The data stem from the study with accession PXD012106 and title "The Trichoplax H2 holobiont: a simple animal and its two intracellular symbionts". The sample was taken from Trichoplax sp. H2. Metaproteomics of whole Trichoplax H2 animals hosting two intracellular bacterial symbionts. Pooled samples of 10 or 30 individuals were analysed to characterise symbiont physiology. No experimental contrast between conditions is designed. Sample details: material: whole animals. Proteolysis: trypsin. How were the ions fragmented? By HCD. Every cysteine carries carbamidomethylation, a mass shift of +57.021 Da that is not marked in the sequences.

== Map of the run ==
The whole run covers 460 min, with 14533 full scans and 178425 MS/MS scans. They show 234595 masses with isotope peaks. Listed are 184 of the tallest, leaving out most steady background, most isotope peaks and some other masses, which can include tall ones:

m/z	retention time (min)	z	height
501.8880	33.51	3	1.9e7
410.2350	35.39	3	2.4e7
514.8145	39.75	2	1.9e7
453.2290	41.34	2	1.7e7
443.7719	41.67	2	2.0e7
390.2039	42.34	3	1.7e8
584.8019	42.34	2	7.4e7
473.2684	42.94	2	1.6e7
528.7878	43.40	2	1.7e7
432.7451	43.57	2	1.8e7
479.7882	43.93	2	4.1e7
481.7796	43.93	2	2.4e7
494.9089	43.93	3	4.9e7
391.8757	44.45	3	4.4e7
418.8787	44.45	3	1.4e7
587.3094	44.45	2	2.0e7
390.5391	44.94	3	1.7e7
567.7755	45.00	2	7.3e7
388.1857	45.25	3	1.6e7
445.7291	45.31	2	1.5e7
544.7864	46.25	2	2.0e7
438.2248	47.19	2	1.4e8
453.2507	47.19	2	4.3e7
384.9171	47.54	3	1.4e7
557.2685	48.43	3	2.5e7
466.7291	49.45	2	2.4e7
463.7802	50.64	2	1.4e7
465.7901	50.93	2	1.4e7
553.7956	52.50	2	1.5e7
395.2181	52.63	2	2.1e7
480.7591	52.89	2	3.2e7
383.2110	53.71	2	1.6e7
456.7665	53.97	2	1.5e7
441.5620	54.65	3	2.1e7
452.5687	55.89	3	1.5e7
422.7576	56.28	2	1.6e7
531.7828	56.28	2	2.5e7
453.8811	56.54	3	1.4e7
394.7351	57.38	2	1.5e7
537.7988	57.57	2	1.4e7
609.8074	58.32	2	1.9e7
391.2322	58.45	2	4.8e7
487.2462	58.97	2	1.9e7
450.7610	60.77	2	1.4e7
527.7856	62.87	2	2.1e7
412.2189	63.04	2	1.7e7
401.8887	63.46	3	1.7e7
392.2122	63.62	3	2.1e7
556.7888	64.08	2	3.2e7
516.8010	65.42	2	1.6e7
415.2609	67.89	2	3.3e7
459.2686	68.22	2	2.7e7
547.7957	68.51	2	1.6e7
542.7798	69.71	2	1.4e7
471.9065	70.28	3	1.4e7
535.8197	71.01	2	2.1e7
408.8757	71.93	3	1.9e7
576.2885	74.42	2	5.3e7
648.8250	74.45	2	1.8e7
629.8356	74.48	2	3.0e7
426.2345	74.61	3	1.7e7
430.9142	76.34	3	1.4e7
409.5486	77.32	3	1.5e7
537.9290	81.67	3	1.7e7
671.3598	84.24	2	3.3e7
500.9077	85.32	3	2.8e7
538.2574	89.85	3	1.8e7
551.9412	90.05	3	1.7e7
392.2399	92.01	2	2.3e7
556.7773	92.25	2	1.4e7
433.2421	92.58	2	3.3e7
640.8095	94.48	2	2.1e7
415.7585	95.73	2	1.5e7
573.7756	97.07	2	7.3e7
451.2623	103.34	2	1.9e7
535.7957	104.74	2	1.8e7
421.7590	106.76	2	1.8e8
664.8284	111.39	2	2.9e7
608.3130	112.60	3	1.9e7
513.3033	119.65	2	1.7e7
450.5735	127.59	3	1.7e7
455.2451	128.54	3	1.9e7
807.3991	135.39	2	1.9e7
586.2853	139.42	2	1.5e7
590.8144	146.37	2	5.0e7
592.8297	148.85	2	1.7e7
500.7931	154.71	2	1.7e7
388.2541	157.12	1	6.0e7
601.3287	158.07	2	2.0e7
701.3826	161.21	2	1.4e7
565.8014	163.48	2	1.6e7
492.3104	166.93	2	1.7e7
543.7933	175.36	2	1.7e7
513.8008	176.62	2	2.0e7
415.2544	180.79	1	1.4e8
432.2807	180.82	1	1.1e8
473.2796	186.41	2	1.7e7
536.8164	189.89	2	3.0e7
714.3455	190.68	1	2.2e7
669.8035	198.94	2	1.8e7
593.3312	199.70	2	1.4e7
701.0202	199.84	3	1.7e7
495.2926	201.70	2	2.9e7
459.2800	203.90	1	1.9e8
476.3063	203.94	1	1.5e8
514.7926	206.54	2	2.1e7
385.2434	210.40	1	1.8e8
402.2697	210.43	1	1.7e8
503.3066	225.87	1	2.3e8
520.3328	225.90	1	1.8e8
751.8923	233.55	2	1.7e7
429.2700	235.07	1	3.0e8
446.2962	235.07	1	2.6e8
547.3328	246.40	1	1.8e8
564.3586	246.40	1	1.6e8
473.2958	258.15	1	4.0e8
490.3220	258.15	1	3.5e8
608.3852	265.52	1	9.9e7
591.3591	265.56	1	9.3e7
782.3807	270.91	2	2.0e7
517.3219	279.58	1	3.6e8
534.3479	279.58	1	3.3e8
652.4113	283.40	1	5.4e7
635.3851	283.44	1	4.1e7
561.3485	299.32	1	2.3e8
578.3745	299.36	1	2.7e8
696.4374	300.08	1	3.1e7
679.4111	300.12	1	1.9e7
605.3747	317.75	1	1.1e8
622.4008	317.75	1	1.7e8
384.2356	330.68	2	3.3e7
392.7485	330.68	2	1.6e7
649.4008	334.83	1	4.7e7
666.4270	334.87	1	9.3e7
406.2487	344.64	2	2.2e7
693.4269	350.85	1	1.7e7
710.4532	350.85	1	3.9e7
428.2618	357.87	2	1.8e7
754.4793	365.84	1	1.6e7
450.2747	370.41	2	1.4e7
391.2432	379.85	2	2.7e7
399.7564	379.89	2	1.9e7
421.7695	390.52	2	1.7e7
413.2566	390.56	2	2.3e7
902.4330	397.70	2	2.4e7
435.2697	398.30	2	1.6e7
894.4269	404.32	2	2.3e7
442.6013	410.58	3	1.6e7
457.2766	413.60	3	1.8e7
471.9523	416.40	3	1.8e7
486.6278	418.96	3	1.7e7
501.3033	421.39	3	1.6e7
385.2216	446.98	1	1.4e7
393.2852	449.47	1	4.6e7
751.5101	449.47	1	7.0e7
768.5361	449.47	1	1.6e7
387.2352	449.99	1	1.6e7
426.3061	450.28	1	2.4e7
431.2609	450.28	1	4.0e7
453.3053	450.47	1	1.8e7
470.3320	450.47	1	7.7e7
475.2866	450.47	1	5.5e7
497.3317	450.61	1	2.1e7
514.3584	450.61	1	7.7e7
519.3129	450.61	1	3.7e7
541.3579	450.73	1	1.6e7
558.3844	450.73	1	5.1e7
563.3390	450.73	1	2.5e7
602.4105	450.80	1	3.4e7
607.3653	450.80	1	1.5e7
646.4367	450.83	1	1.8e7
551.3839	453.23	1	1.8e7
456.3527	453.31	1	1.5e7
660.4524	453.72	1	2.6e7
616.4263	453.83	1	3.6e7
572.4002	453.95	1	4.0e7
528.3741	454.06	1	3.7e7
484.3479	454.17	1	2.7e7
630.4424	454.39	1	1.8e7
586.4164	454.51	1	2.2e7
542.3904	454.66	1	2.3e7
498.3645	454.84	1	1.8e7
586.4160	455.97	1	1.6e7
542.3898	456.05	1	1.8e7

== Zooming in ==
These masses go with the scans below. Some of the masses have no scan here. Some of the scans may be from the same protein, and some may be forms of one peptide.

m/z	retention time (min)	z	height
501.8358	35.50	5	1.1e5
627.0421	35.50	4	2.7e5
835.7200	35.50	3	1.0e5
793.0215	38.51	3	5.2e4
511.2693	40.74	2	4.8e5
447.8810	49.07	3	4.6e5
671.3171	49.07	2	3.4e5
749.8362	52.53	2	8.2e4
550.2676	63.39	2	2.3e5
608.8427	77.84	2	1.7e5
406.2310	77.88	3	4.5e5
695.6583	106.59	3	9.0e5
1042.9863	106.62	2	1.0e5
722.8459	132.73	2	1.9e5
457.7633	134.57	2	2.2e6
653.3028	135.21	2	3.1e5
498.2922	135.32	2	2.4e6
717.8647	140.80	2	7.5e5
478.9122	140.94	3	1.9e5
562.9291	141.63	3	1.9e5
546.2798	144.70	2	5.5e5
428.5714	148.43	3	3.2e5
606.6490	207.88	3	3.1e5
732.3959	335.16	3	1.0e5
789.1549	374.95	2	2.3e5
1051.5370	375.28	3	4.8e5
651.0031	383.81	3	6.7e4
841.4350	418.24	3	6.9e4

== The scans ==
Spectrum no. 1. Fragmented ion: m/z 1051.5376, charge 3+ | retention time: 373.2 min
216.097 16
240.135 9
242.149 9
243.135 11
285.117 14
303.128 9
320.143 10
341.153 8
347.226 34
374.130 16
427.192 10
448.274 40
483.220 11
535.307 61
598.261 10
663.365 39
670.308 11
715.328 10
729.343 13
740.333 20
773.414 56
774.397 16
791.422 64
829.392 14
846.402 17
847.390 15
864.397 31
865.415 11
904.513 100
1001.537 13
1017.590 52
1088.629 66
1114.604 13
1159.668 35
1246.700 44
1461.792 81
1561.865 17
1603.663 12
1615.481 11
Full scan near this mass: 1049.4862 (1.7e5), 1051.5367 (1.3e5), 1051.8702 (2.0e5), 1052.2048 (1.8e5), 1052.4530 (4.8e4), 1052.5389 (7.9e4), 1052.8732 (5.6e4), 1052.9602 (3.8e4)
Fragment ions:
y3 +TVK	347.226
y4 +T	448.274
y5 +S	535.307
y6 +Q	663.365
y7 +Q	791.422
y8 +L	904.513
y9 +L	1017.590
y10 +A	1088.629
y11 +A	1159.668
y12 +S	1246.700
y14 +SQ	1461.792
b7	864.397
b13²⁺	740.333
b15²⁺ +LV	846.402
y7-H2O	773.414
y7-NH3	774.397
b2-NH3	240.135
b4-H2O	483.220
b7-NH3	847.390
int SQ	216.097
int LQ	242.149
int IE	243.135
int SQS-H2O	285.117
int SQS	303.128
int SGND	374.130
ID: QKDEYTVSGNDIELVSQSAALLQQSTTVK
Match confidence: probable
Source protein: Large ribosomal subunit protein uL6 (TRIADDRAFT_63412, B3S9U4, Trichoplax adhaerens)

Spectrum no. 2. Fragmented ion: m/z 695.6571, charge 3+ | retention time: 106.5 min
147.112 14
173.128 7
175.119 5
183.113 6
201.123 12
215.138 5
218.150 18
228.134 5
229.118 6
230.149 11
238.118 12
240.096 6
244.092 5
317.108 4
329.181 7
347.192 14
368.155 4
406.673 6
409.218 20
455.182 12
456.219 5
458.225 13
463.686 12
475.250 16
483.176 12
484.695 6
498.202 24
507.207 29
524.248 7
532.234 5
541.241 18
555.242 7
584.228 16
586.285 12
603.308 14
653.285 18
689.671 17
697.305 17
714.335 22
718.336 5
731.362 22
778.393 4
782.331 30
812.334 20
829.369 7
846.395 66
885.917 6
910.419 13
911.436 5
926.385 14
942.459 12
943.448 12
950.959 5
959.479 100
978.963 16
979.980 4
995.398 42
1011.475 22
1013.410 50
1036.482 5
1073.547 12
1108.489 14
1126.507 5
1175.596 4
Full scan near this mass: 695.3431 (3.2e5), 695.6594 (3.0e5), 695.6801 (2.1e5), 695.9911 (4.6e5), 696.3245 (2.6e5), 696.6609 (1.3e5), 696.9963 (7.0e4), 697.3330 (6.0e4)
Fragment ions:
y1 +K	147.112
y2 +A	218.150
y3 +E	347.192
y4 +Q	475.250
y5 +Q	603.308
y6 +Q	731.362
y7 +D	846.395
y8 +L	959.479
b4	483.176
b5 +T	584.228
b6 +I	697.305
b7 +D	812.334
b7²⁺	406.673
b8 +N	926.385
b9 +S	1013.410
b9²⁺	507.207
y2-NH3	201.123
y3-H2O	329.181
y4-NH3	458.225
y5-NH3	586.285
y6-NH3	714.335
y7-NH3	829.369
y8-NH3	942.459
b8-NH3²⁺	455.182
b9-H2O	995.398
b9-H2O²⁺	498.202
b10-H2O	1108.489
b10-NH3²⁺	555.242
int TI	215.138
int ID	229.118
int DQ	244.092
int DNS	317.108
ID: ACNHTIDNSILDQQQEAK
Match confidence: secure
Source protein: Calcineurin-like phosphoesterase domain-containing protein (TRIADDRAFT_21553, B3RMI5, Trichoplax adhaerens)
Likely also present: KGESQTSLEITKEEDFSR, 3+, precursor 695.34. Ions: y1 175.119, y3 409.218, y4 524.248, y5 653.285, b7 718.336, y6 782.331, y7 910.419, y8 1011.475, b10 1073.547

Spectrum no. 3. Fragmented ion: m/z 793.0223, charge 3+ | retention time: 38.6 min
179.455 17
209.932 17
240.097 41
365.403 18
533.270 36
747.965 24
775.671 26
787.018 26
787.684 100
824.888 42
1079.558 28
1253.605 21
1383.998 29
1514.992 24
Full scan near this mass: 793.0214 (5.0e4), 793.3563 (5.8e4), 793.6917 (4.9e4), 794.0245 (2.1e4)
Fragment ions:
y6	533.270
y11	1079.558
y13 +SS	1253.605
y18²⁺	824.888
b2-NH3	240.097
p-H2O³⁺	787.018
ID: QQENNN(+0.98)GGGSHSSPNVHVGSQGGK
Match confidence: uncertain
Source protein: Uncharacterized protein (TRIADDRAFT_35761, B3RU29, Trichoplax adhaerens), if the peptide is right

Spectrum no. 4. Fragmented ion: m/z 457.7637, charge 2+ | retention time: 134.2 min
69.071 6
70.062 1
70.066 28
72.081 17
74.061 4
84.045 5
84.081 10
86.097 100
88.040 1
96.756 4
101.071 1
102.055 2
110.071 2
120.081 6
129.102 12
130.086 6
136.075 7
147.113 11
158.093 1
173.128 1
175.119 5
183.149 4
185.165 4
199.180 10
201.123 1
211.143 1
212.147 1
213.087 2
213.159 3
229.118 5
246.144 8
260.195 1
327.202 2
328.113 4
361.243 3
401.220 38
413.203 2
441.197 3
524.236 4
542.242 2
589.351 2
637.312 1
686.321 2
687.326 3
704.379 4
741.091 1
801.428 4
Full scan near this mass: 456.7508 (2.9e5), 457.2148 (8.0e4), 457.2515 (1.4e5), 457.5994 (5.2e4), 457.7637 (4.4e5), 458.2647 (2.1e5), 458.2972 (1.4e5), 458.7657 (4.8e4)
Fragment ions:
y1 +K	147.113
y2 +I	260.195
y3 +T	361.243
y5 +DI	589.351
y6 +D	704.379
y7 +P	801.428
y7²⁺	401.220
b2 +IP	211.143
b4 +DD	441.197
y1-H2O	129.102
y1-NH3	130.086
b6-H2O	637.312
a2	183.149
a4	413.203
int DI-CO	201.123
int PD	213.087
int DI	229.118
int PDD	328.113
int PDDIT	542.242
immonium P	70.066
immonium T	74.061
immonium K-NH3	84.081
immonium L/I	86.097
immonium D	88.040
ID: IPDDITIK
Match confidence: secure
Source protein: Large ribosomal subunit protein uL6 (TRIADDRAFT_63412, B3S9U4, Trichoplax adhaerens)

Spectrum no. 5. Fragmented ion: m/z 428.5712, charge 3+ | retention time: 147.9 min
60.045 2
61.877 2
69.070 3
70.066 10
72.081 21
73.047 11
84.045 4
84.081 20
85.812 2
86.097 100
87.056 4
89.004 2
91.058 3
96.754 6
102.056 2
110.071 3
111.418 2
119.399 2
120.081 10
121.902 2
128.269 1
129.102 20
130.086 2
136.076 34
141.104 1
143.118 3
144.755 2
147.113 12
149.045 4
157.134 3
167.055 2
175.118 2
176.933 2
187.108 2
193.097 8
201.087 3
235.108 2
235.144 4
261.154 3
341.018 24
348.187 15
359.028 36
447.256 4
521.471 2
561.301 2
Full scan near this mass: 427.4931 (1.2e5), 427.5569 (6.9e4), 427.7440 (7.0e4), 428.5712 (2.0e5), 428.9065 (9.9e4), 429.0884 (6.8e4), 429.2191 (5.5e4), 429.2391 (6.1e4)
Fragment ions:
y1 +K	147.113
y2 +N	261.154
y3 +S	348.187
y4 +V	447.256
b5	561.301
y1-H2O	129.102
y1-NH3	130.086
int VS	187.108
immonium S	60.045
immonium V	72.081
immonium K-NH3	84.081
immonium L/I	86.097
immonium N	87.056
immonium F	120.081
immonium Y	136.076
ID: KFLDGIYVSNK
Match confidence: secure
Source protein: Large ribosomal subunit protein uL6 (TRIADDRAFT_63412, B3S9U4, Trichoplax adhaerens)

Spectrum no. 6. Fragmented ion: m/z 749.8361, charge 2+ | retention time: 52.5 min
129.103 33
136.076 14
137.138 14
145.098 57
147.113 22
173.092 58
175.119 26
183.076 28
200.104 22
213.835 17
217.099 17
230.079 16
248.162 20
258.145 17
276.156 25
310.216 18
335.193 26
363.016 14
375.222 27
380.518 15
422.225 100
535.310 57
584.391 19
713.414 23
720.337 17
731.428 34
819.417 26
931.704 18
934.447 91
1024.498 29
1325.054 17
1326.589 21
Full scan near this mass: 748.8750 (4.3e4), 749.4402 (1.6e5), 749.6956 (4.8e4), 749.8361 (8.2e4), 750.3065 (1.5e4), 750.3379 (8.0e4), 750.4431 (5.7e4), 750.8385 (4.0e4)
Fragment ions:
y1 +K	147.113
y2 +E	276.156
y3 +V	375.222
y7	819.417
y8 +D	934.447
y11 +DNY	1326.589
b2 +TA	173.092
y1-H2O	129.103
y2-H2O	258.145
a2	145.098
immonium Y	136.076
ID: TADNYDQSTQVEK
Match confidence: secure
Source protein: Btz domain-containing protein (TRIADDRAFT_57294, B3RZ17, Trichoplax adhaerens)

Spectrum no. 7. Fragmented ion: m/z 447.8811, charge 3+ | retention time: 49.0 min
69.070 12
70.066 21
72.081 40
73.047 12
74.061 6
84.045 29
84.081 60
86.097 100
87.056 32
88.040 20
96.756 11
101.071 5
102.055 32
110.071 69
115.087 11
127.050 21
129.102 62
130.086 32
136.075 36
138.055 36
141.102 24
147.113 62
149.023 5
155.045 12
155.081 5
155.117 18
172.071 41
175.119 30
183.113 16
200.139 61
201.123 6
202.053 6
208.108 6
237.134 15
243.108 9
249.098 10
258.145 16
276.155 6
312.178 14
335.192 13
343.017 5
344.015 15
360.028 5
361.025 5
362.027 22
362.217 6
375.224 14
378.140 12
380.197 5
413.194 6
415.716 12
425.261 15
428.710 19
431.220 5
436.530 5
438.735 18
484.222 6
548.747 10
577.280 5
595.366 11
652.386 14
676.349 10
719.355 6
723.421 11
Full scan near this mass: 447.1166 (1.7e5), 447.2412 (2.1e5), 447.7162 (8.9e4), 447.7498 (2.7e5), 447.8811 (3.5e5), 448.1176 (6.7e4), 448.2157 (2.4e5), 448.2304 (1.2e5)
Fragment ions:
y1 +K	147.113
y1²⁺	74.061
y2 +E	276.155
y3 +V	375.224
y5 +SD	577.280
y7 +AA	719.355
y8²⁺ +H	428.710
y1-H2O	129.102
y1-NH3	130.086
y2-H2O	258.145
y9-H2O²⁺	484.222
y10-H2O²⁺	548.747
a1	87.056
a2	200.139
immonium V	72.081
immonium E-H2O	84.045
immonium K-NH3	84.081
immonium L/I	86.097
immonium D	88.040
immonium E	102.055
immonium H	110.071
ID: NIEEHAASDVEK
Match confidence: secure
Source protein: Uncharacterized protein (TRIADDRAFT_35761, B3RU29, Trichoplax adhaerens)
Likely also present: GNAGGLLHR, 2+, precursor 447.75. Ions: b2 172.071, y1 175.119, b3 243.108, y2 312.178, y3 425.261, y5 595.366, y6 652.386, y7 723.421

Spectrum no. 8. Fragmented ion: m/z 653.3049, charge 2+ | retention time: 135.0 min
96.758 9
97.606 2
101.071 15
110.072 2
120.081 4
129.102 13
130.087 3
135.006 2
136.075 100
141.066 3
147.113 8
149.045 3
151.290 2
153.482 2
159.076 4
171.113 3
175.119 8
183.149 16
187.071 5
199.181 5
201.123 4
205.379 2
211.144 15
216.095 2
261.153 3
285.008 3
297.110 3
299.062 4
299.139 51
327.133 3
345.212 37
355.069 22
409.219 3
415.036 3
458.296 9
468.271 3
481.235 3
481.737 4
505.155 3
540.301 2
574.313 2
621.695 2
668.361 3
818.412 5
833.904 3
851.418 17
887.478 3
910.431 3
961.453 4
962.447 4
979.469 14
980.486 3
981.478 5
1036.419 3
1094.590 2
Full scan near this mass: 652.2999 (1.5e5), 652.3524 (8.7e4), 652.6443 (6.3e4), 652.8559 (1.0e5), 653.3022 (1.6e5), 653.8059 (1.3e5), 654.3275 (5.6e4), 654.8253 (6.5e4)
Fragment ions:
y1 +K	147.113
y3 +PT	345.212
y4 +L	458.296
y7 +YDD	851.418
y8 +Q	979.469
b2 +YY	327.133
y1-H2O	129.102
y1-NH3	130.087
y8-H2O	961.453
y8-NH3	962.447
y8-H2O²⁺	481.235
a2	299.139
int LP-CO	183.149
int LP	211.144
immonium Q	101.071
immonium Y	136.075
y8-H2O²⁺ isotope	481.737
ID: YYQYDDLPTK
Match confidence: secure
Source protein: Calcineurin-like phosphoesterase domain-containing protein (TRIADDRAFT_21553, B3RMI5, Trichoplax adhaerens)

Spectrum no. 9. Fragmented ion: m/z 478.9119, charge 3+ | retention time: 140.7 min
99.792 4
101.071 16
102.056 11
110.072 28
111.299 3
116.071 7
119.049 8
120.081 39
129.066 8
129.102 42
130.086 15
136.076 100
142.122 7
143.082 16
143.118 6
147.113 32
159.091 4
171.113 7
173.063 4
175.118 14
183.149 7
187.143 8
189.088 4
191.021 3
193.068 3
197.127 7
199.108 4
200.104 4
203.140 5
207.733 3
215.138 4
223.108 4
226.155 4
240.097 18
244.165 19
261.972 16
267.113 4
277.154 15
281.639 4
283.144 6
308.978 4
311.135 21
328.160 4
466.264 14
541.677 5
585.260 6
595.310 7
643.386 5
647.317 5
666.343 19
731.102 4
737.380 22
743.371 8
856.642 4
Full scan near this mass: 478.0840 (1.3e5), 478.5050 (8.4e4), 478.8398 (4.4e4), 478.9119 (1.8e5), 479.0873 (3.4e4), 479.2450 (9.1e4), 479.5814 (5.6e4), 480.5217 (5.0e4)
Fragment ions:
y1 +K	147.113
y4 +YGV	466.264
y5 +E	595.310
y6 +A	666.343
y7 +A	737.380
b5	585.260
y1-H2O	129.102
y1-NH3	130.086
b2-H2O	240.097
b3-H2O	311.135
a1	102.056
int AA	143.082
int QA	200.104
int QAQ	328.160
immonium Q	101.071
immonium Y	136.076
ID: EQAQQLAAEYGVK
Match confidence: secure
Source protein: Uncharacterized protein (TRIADDRAFT_35761, B3RU29, Trichoplax adhaerens)

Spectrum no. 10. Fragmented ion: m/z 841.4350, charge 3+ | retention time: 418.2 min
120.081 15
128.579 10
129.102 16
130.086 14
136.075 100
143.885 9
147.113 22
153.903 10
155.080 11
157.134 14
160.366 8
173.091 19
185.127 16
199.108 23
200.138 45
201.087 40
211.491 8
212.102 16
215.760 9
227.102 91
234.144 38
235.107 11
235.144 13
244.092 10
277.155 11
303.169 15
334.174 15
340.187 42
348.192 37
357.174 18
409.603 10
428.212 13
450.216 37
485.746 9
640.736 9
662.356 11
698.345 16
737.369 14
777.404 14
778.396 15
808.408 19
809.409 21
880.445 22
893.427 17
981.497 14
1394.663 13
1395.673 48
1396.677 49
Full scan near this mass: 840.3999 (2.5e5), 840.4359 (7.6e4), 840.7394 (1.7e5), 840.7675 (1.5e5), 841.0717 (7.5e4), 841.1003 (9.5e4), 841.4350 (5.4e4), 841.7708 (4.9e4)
Fragment ions:
y1 +K	147.113
b2 +FS	235.107
b3 +L	348.192
b7	777.404
b12	1395.673
b12²⁺	698.345
y1-H2O	129.102
y1-NH3	130.086
immonium F	120.081
b12 isotope	1396.677
ID: FSLSVKDWPTFSDSHDALKTLK
Match confidence: uncertain
Source protein: Haloacid dehalogenase (TRIADDRAFT_21266, B3RME2, Trichoplax adhaerens), if the peptide is right

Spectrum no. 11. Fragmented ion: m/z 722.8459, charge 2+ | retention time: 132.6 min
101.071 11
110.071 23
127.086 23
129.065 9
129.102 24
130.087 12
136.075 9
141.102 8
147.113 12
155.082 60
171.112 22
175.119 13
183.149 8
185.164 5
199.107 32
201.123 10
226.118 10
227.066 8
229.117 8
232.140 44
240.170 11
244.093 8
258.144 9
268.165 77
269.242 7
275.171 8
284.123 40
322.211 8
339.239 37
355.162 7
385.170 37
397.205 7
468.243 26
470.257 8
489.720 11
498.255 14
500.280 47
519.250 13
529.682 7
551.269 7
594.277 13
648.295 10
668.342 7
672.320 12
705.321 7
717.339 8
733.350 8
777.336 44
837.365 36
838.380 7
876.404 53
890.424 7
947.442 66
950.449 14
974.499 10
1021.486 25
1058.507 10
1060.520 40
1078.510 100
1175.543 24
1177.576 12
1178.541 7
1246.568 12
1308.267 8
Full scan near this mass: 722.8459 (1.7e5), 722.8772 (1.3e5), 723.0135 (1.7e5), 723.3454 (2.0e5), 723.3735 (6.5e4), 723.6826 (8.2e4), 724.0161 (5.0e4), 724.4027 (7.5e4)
Fragment ions:
y1 +R	175.119
y2 +G	232.140
y5 +TAD	519.250
y6 +E	648.295
y7 +E	777.336
y8 +V	876.404
y9 +A	947.442
y10 +L	1060.520
y11 +D	1175.543
y13²⁺ +PA	672.320
b2 +TP	199.107
b4 +AD	385.170
b5 +L	498.255
a2	171.112
a5	470.257
int ADG	244.093
int PAD	284.123
int PADL	397.205
int PADLA	468.243
ID: TPADLAVEETADGR
Match confidence: secure
Source protein: Btz domain-containing protein (TRIADDRAFT_57294, B3RZ17, Trichoplax adhaerens)
Likely also present: GPLVGAIDQGTSSSR, 2+, precursor 722.87. Ions: b2 155.082, b3 268.165, y8 837.365, y9 950.449, y10 1021.486, y11 1078.510, y12 1177.576

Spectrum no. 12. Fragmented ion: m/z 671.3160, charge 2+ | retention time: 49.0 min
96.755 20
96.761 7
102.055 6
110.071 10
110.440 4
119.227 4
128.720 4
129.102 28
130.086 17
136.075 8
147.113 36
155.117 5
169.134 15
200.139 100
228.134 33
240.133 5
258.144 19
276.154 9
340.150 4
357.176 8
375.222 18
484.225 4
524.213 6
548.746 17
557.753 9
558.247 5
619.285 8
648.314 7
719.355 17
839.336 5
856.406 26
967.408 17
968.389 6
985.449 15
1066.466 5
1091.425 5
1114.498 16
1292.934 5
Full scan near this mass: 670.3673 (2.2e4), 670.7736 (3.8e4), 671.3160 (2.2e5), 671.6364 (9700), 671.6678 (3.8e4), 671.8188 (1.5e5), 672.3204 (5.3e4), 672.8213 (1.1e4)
Same neutral mass as scan 7, in a different charge state and at about the same time. The peaks in common include that scan's y1, y2, y3 and y7.
Fragment ions:
y1 +K	147.113
y2 +E	276.154
y3 +V	375.222
y6 +ASD	648.314
y7 +A	719.355
y8 +H	856.406
y9 +E	985.449
y10 +E	1114.498
y10²⁺	557.753
b2 +NI	228.134
b3 +E	357.176
b9	967.408
b10 +V	1066.466
y1-H2O	129.102
y1-NH3	130.086
y2-H2O	258.144
y9-H2O²⁺	484.225
y10-H2O²⁺	548.746
b3-NH3	340.150
a2	200.139
immonium E	102.055
immonium H	110.071
ID: NIEEHAASDVEK
Match confidence: secure
Source protein: Uncharacterized protein (TRIADDRAFT_35761, B3RU29, Trichoplax adhaerens)

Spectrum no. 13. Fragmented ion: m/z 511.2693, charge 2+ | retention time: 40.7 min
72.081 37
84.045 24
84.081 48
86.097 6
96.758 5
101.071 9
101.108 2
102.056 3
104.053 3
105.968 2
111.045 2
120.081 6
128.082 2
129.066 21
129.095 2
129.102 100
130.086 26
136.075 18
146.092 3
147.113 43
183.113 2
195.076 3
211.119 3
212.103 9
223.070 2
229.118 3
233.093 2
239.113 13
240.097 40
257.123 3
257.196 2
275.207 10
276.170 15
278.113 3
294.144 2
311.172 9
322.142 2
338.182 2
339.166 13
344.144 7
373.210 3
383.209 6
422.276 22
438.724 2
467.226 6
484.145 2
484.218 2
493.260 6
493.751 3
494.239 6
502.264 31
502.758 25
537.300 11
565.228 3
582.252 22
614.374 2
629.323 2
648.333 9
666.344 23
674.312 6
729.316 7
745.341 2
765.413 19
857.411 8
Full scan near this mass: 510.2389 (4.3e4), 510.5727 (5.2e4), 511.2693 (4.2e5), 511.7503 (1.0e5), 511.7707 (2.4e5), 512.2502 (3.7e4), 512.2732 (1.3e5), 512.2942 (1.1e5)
Fragment ions:
y1 +K	147.113
y2 +K	275.207
y3 +F	422.276
y4 +D	537.300
y5 +E	666.344
y6 +V	765.413
y6²⁺	383.209
b2 +QQ	257.123
y1-H2O	129.102
y1-NH3	130.086
y2-H2O	257.196
y5-H2O	648.333
y7-NH3²⁺	438.724
b2-H2O	239.113
b2-NH3	240.097
b3-H2O	338.182
b3-NH3	339.166
b4-H2O	467.226
b5-H2O	582.252
b6-H2O	729.316
b7-H2O	857.411
a1	101.071
p-H2O²⁺	502.264
p-NH3²⁺	502.758
int VE	229.118
int FK	276.170
int VED	344.144
immonium V	72.081
immonium E-H2O	84.045
immonium K-NH3	84.081
immonium K	101.108
immonium E	102.056
immonium F	120.081
ID: QQVEDFKK
Match confidence: secure
Source protein: Calcineurin-like phosphoesterase domain-containing protein (TRIADDRAFT_21553, B3RMI5, Trichoplax adhaerens)

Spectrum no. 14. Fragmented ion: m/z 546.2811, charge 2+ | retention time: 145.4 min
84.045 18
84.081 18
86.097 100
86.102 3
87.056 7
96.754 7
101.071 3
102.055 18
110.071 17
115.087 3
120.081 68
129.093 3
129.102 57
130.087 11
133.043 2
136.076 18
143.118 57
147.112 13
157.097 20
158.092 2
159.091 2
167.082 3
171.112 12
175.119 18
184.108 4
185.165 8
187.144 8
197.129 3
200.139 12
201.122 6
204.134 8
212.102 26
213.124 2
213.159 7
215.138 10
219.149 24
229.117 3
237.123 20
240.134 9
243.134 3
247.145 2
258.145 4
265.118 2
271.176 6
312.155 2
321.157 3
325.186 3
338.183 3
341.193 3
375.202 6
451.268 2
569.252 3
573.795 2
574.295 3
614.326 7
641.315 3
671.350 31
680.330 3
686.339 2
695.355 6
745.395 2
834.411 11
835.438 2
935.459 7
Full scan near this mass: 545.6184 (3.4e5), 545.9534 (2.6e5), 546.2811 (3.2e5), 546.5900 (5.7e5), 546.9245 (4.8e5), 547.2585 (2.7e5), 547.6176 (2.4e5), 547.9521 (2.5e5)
Fragment ions:
y1 +R	175.119
y2 +Y	338.183
y3 +L	451.268
y4 +Y	614.326
y5 +G	671.350
y6 +Y	834.411
y7 +T	935.459
b2 +GV	157.097
b3 +T	258.145
y1-NH3	158.092
y2-NH3	321.157
b3-H2O	240.134
a2	129.102
immonium L/I	86.097
immonium Y	136.076
ID: GVTYGYLYR
Match confidence: secure
Source protein: Large ribosomal subunit protein uL6 (TRIADDRAFT_63412, B3S9U4, Trichoplax adhaerens)

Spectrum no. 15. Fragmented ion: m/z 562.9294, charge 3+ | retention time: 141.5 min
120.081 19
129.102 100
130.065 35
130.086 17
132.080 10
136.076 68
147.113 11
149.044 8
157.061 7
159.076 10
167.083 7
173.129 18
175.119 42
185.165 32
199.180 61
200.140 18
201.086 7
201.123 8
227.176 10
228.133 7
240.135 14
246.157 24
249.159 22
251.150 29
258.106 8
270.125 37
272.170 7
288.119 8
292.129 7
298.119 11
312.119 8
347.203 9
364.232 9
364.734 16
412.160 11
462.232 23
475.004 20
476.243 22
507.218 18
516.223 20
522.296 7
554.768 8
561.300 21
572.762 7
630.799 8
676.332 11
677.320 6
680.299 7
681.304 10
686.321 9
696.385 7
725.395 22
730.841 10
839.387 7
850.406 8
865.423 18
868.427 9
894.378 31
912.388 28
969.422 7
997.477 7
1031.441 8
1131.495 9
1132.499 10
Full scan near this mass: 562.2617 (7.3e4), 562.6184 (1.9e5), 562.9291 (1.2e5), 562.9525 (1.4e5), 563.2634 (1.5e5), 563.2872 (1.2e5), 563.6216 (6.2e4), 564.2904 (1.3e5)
Fragment ions:
y1 +R	175.119
y3 +AT	347.203
y4 +E	476.243
y8	894.378
y9 +H	1031.441
y9²⁺	516.223
y10²⁺ +I	572.762
y12²⁺ +NI	686.321
y9-H2O²⁺	507.218
y12-H2O²⁺	677.320
b2-H2O	298.119
b3-H2O	412.160
ID: EWNIIHSTDDEATR
Match confidence: secure
Source protein: Haloacid dehalogenase (TRIADDRAFT_21266, B3RME2, Trichoplax adhaerens)
Likely also present: LLAEKYEYDVSEAR, 3+, precursor 562.62. Ions: b2 227.176, y2 246.157, y4 462.232, y5 561.300, y7 839.387, y9 1131.495

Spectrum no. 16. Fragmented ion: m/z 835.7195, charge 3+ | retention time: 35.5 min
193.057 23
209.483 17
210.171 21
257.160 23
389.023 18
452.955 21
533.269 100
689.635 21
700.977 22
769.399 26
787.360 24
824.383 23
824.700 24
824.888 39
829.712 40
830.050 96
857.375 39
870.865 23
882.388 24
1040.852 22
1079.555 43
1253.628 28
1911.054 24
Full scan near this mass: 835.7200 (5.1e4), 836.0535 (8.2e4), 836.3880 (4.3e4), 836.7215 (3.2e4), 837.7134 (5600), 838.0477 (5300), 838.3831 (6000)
Fragment ions:
y6	533.269
y8 +HV	769.399
y11 +PNV	1079.555
y13 +SS	1253.628
y18²⁺	824.888
b2 +KQ	257.160
b7	857.375
p-H2O³⁺	829.712
p-NH3³⁺	830.050
ID: KQQENNN(+0.98)GGGSHSSPNVHVGSQGGK
Match confidence: probable
Source protein: Uncharacterized protein (TRIADDRAFT_35761, B3RU29, Trichoplax adhaerens)

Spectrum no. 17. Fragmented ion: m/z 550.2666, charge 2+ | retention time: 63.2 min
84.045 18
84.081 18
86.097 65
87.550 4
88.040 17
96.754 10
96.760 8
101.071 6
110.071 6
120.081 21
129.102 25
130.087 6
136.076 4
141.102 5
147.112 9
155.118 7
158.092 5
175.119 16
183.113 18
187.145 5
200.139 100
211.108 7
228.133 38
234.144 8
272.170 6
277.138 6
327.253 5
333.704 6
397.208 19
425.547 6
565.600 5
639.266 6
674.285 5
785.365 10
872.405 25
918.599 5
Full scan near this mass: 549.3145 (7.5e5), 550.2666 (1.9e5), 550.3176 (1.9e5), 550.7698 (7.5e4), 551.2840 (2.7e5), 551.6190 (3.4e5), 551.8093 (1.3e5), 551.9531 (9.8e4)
Fragment ions:
y1 +K	147.112
y2 +S	234.144
y3 +Y	397.208
y7	785.365
y8 +S	872.405
b2 +NL	228.133
y1-H2O	129.102
y1-NH3	130.087
b2-NH3	211.108
a2	200.139
immonium K-NH3	84.081
immonium L/I	86.097
immonium D	88.040
immonium Y	136.076
ID: NLSSSDVYSK
Match confidence: secure
Source protein: Acylamino-acid-releasing enzyme (TRIADDRAFT_24080, B3RUX4, Trichoplax adhaerens)

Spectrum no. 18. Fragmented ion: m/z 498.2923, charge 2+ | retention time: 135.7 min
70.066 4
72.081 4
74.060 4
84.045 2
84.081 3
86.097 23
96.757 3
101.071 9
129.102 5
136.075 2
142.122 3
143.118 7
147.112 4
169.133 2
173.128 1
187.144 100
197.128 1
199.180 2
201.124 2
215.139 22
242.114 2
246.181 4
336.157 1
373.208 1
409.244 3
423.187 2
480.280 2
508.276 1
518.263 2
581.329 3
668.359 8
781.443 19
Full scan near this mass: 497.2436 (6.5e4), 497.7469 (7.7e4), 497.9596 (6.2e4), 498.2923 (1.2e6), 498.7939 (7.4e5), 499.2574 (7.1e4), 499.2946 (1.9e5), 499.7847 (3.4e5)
Fragment ions:
y1 +K	147.112
y2 +V	246.181
y3 +Y	409.244
y4 +A	480.280
y5 +T	581.329
y6 +S	668.359
y7 +L	781.443
b2 +TI	215.139
y1-H2O	129.102
b2-H2O	197.128
a1	74.060
a2	187.144
int LS-CO	173.128
int LS	201.124
int TAY	336.157
int LSTA	373.208
int STAY	423.187
immonium V	72.081
immonium K-NH3	84.081
immonium L/I	86.097
immonium Y	136.075
ID: TILSTAYVK
Match confidence: secure
Source protein: Large ribosomal subunit protein uL6 (TRIADDRAFT_63412, B3S9U4, Trichoplax adhaerens)

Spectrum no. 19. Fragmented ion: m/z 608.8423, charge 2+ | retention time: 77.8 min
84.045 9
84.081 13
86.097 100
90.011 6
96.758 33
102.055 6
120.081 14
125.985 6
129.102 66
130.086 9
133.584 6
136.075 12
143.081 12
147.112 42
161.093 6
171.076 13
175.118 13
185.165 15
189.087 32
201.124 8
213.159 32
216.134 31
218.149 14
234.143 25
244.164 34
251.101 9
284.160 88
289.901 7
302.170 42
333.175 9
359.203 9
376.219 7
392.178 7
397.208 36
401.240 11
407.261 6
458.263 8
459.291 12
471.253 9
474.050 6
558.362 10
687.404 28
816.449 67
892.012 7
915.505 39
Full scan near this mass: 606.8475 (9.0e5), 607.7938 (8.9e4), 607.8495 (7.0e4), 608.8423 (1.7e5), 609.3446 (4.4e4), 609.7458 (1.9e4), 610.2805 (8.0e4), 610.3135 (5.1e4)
Fragment ions:
y1 +K	147.112
y2 +P	244.164
y4 +SK	459.291
y5 +V	558.362
y6 +E	687.404
y7 +E	816.449
y8 +V	915.505
y8²⁺	458.263
b2 +ST	189.087
b3 +L	302.170
b4 +V	401.240
y1-H2O	129.102
y1-NH3	130.086
b2-H2O	171.076
b3-H2O	284.160
a2	161.093
int LV-CO	185.165
int LV	213.159
int SK	216.134
immonium E-H2O	84.045
immonium K-NH3	84.081
immonium L/I	86.097
immonium E	102.055
ID: STLVEEVSKPK
Match confidence: secure
Source protein: Acylamino-acid-releasing enzyme (TRIADDRAFT_24080, B3RUX4, Trichoplax adhaerens)

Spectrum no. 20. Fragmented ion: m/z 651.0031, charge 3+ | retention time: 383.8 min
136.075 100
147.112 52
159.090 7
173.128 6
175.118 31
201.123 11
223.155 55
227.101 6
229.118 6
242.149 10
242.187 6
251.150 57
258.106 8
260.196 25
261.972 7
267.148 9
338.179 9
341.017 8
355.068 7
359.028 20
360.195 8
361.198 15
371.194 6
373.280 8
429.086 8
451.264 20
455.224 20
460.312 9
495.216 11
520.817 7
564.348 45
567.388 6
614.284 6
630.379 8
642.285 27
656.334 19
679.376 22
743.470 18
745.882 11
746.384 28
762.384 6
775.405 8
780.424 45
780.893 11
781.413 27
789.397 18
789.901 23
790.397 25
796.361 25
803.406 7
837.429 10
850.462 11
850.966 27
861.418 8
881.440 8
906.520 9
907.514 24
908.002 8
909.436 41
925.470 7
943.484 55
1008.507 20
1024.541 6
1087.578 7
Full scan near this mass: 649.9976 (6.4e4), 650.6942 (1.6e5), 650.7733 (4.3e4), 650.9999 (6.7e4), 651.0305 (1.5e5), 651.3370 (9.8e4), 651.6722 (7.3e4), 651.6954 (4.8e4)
Fragment ions:
y1 +R	175.118
y2 +Y	338.179
y3 +L	451.264
y4 +I	564.348
y5 +D	679.376
y6 +T	780.424
y7 +Y	943.484
b4	495.216
b5 +F	642.285
b7 +PG	796.361
b8 +I	909.436
b8²⁺	455.224
b9 +V	1008.507
y7-H2O	925.470
y8-H2O	1024.541
int DI-CO	201.123
int DI	229.118
immonium Y	136.075
ID: IEHDFPGIVYTDILYR
Match confidence: secure
Source protein: Haloacid dehalogenase (TRIADDRAFT_21266, B3RME2, Trichoplax adhaerens)

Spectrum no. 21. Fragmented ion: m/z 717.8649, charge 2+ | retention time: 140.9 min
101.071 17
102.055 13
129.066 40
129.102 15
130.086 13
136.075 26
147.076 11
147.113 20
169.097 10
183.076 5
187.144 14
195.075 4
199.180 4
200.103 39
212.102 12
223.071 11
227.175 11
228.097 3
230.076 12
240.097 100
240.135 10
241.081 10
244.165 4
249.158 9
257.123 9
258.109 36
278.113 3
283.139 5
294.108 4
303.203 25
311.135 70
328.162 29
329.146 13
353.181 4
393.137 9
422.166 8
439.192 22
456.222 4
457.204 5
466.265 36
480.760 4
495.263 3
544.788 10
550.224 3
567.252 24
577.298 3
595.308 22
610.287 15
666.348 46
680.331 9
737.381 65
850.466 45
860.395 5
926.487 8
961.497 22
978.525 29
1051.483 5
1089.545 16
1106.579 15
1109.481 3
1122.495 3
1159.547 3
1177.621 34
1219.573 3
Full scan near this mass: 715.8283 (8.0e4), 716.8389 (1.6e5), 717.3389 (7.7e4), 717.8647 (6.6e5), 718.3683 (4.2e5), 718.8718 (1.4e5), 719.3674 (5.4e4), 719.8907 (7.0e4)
The same neutral mass as scan 9, in a different charge state and at about the same time. Recurring here: that scan's y1, y4, y5, y6 and y7.
Fragment ions:
y1 +K	147.113
y3 +GV	303.203
y4 +Y	466.265
y5 +E	595.308
y6 +A	666.348
y7 +A	737.381
y8 +L	850.466
y9 +Q	978.525
y10 +Q	1106.579
y11 +A	1177.621
b2 +EQ	258.109
b3 +A	329.146
b4 +Q	457.204
y1-H2O	129.102
y1-NH3	130.086
y5-H2O	577.298
y9-NH3	961.497
y9-H2O²⁺	480.760
y10-H2O²⁺	544.788
b2-H2O	240.097
b2-NH3	241.081
b3-H2O	311.135
b4-H2O	439.192
b5-H2O	567.252
b6-H2O	680.331
a1	102.055
int QA	200.103
int QQ	257.123
int QAQ	328.162
int QAQQ	456.222
immonium Q	101.071
immonium Y	136.075
ID: EQAQQLAAEYGVK
Match confidence: secure
Source protein: Uncharacterized protein (TRIADDRAFT_35761, B3RU29, Trichoplax adhaerens)

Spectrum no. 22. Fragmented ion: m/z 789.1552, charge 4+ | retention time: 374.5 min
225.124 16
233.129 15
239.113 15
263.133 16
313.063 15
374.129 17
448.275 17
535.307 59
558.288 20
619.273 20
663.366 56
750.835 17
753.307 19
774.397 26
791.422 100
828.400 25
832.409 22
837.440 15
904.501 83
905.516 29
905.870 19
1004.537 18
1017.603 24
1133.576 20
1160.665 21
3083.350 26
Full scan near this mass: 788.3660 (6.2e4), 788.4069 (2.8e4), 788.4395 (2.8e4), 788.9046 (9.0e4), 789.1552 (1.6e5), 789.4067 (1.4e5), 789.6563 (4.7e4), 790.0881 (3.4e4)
Fragment ions:
y4	448.275
y5 +S	535.307
y6 +Q	663.366
y7 +Q	791.422
y8 +L	904.501
y9 +L	1017.603
b11²⁺	619.273
y7-NH3	774.397
int SGND	374.129
ID: QKDEYTVSGNDIELVSQSAALLQQSTTVK picked at isotope +1
Match confidence: probable
Source protein: Large ribosomal subunit protein uL6 (TRIADDRAFT_63412, B3S9U4, Trichoplax adhaerens)

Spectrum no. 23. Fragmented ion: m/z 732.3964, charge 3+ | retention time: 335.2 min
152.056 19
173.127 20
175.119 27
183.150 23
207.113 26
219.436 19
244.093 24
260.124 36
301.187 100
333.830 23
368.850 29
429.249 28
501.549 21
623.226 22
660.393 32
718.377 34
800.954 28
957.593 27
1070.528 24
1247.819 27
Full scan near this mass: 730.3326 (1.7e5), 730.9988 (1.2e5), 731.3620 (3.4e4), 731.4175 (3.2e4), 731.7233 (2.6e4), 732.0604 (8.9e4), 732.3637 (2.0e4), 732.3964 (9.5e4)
Fragment ions: nothing assigned
ID: unknown

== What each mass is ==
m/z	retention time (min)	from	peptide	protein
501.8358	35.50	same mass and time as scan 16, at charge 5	KQQENNN(+0.98)GGGSHSSPNVHVGSQGGK	Uncharacterized protein (B3RU29)
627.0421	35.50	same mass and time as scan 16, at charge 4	KQQENNN(+0.98)GGGSHSSPNVHVGSQGGK	Uncharacterized protein (B3RU29)
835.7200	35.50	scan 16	KQQENNN(+0.98)GGGSHSSPNVHVGSQGGK	Uncharacterized protein (B3RU29)
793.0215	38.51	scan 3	QQENNN(+0.98)GGGSHSSPNVHVGSQGGK (only a guess)	Uncharacterized protein (B3RU29), if the peptide is right
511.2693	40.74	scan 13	QQVEDFKK	Calcineurin-like phosphoesterase domain-containing protein (B3RMI5)
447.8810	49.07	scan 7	NIEEHAASDVEK	Uncharacterized protein (B3RU29)
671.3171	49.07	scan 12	NIEEHAASDVEK	Uncharacterized protein (B3RU29)
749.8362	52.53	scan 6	TADNYDQSTQVEK	Btz domain-containing protein (B3RZ17)
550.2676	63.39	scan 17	NLSSSDVYSK	Acylamino-acid-releasing enzyme (B3RUX4)
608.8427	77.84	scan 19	STLVEEVSKPK	Acylamino-acid-releasing enzyme (B3RUX4)
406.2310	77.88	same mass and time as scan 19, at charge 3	STLVEEVSKPK	Acylamino-acid-releasing enzyme (B3RUX4)
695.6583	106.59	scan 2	ACNHTIDNSILDQQQEAK	Calcineurin-like phosphoesterase domain-containing protein (B3RMI5)
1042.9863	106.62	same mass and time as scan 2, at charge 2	ACNHTIDNSILDQQQEAK	Calcineurin-like phosphoesterase domain-containing protein (B3RMI5)
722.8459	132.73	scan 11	TPADLAVEETADGR	Btz domain-containing protein (B3RZ17)
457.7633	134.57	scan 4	IPDDITIK	Large ribosomal subunit protein uL6 (B3S9U4)
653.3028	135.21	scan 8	YYQYDDLPTK	Calcineurin-like phosphoesterase domain-containing protein (B3RMI5)
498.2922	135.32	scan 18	TILSTAYVK	Large ribosomal subunit protein uL6 (B3S9U4)
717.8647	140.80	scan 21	EQAQQLAAEYGVK	Uncharacterized protein (B3RU29)
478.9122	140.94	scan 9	EQAQQLAAEYGVK	Uncharacterized protein (B3RU29)
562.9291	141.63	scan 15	EWNIIHSTDDEATR	Haloacid dehalogenase (B3RME2)
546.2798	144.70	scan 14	GVTYGYLYR	Large ribosomal subunit protein uL6 (B3S9U4)
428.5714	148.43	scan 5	KFLDGIYVSNK	Large ribosomal subunit protein uL6 (B3S9U4)
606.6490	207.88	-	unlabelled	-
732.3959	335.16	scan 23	unlabelled	-
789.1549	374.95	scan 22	QKDEYTVSGNDIELVSQSAALLQQSTTVK picked at isotope +1	Large ribosomal subunit protein uL6 (B3S9U4)
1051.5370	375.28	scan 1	QKDEYTVSGNDIELVSQSAALLQQSTTVK	Large ribosomal subunit protein uL6 (B3S9U4)
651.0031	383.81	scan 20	IEHDFPGIVYTDILYR	Haloacid dehalogenase (B3RME2)
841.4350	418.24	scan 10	FSLSVKDWPTFSDSHDALKTLK (only a guess)	Haloacid dehalogenase (B3RME2), if the peptide is right

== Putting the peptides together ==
- Scans 1, 4, 5, 14, 18 and 22: 5 peptides of Large ribosomal subunit protein uL6 (TRIADDRAFT_63412, B3S9U4, Trichoplax adhaerens). These scans cover residues 3-19, 80-88, 137-165 and 171-181 of its 189 residues.
- Scans 2, 8 and 13: 3 peptides of Calcineurin-like phosphoesterase domain-containing protein (TRIADDRAFT_21553, B3RMI5, Trichoplax adhaerens). These scans cover residues 7-24, 90-97 and 278-287 of its 291 residues.
- Scans 6 and 11: 2 peptides of Btz domain-containing protein (TRIADDRAFT_57294, B3RZ17, Trichoplax adhaerens). These scans cover residues 404-430 of its 539 residues.
- Scans 7, 9, 12, 16 and 21: 3 peptides of Uncharacterized protein (TRIADDRAFT_35761, B3RU29, Trichoplax adhaerens). These scans cover residues 105-116, 134-146 and 176-200 of its 216 residues. Scan 3 may belong here too.
- Scans 15 and 20: 2 peptides of Haloacid dehalogenase (TRIADDRAFT_21266, B3RME2, Trichoplax adhaerens). These scans cover residues 55-70 and 78-91 of its 239 residues. Scan 10 may belong here too.
- Scans 17 and 19: 2 peptides of Acylamino-acid-releasing enzyme (TRIADDRAFT_24080, B3RUX4, Trichoplax adhaerens). These scans cover residues 137-147 and 435-444 of its 524 residues.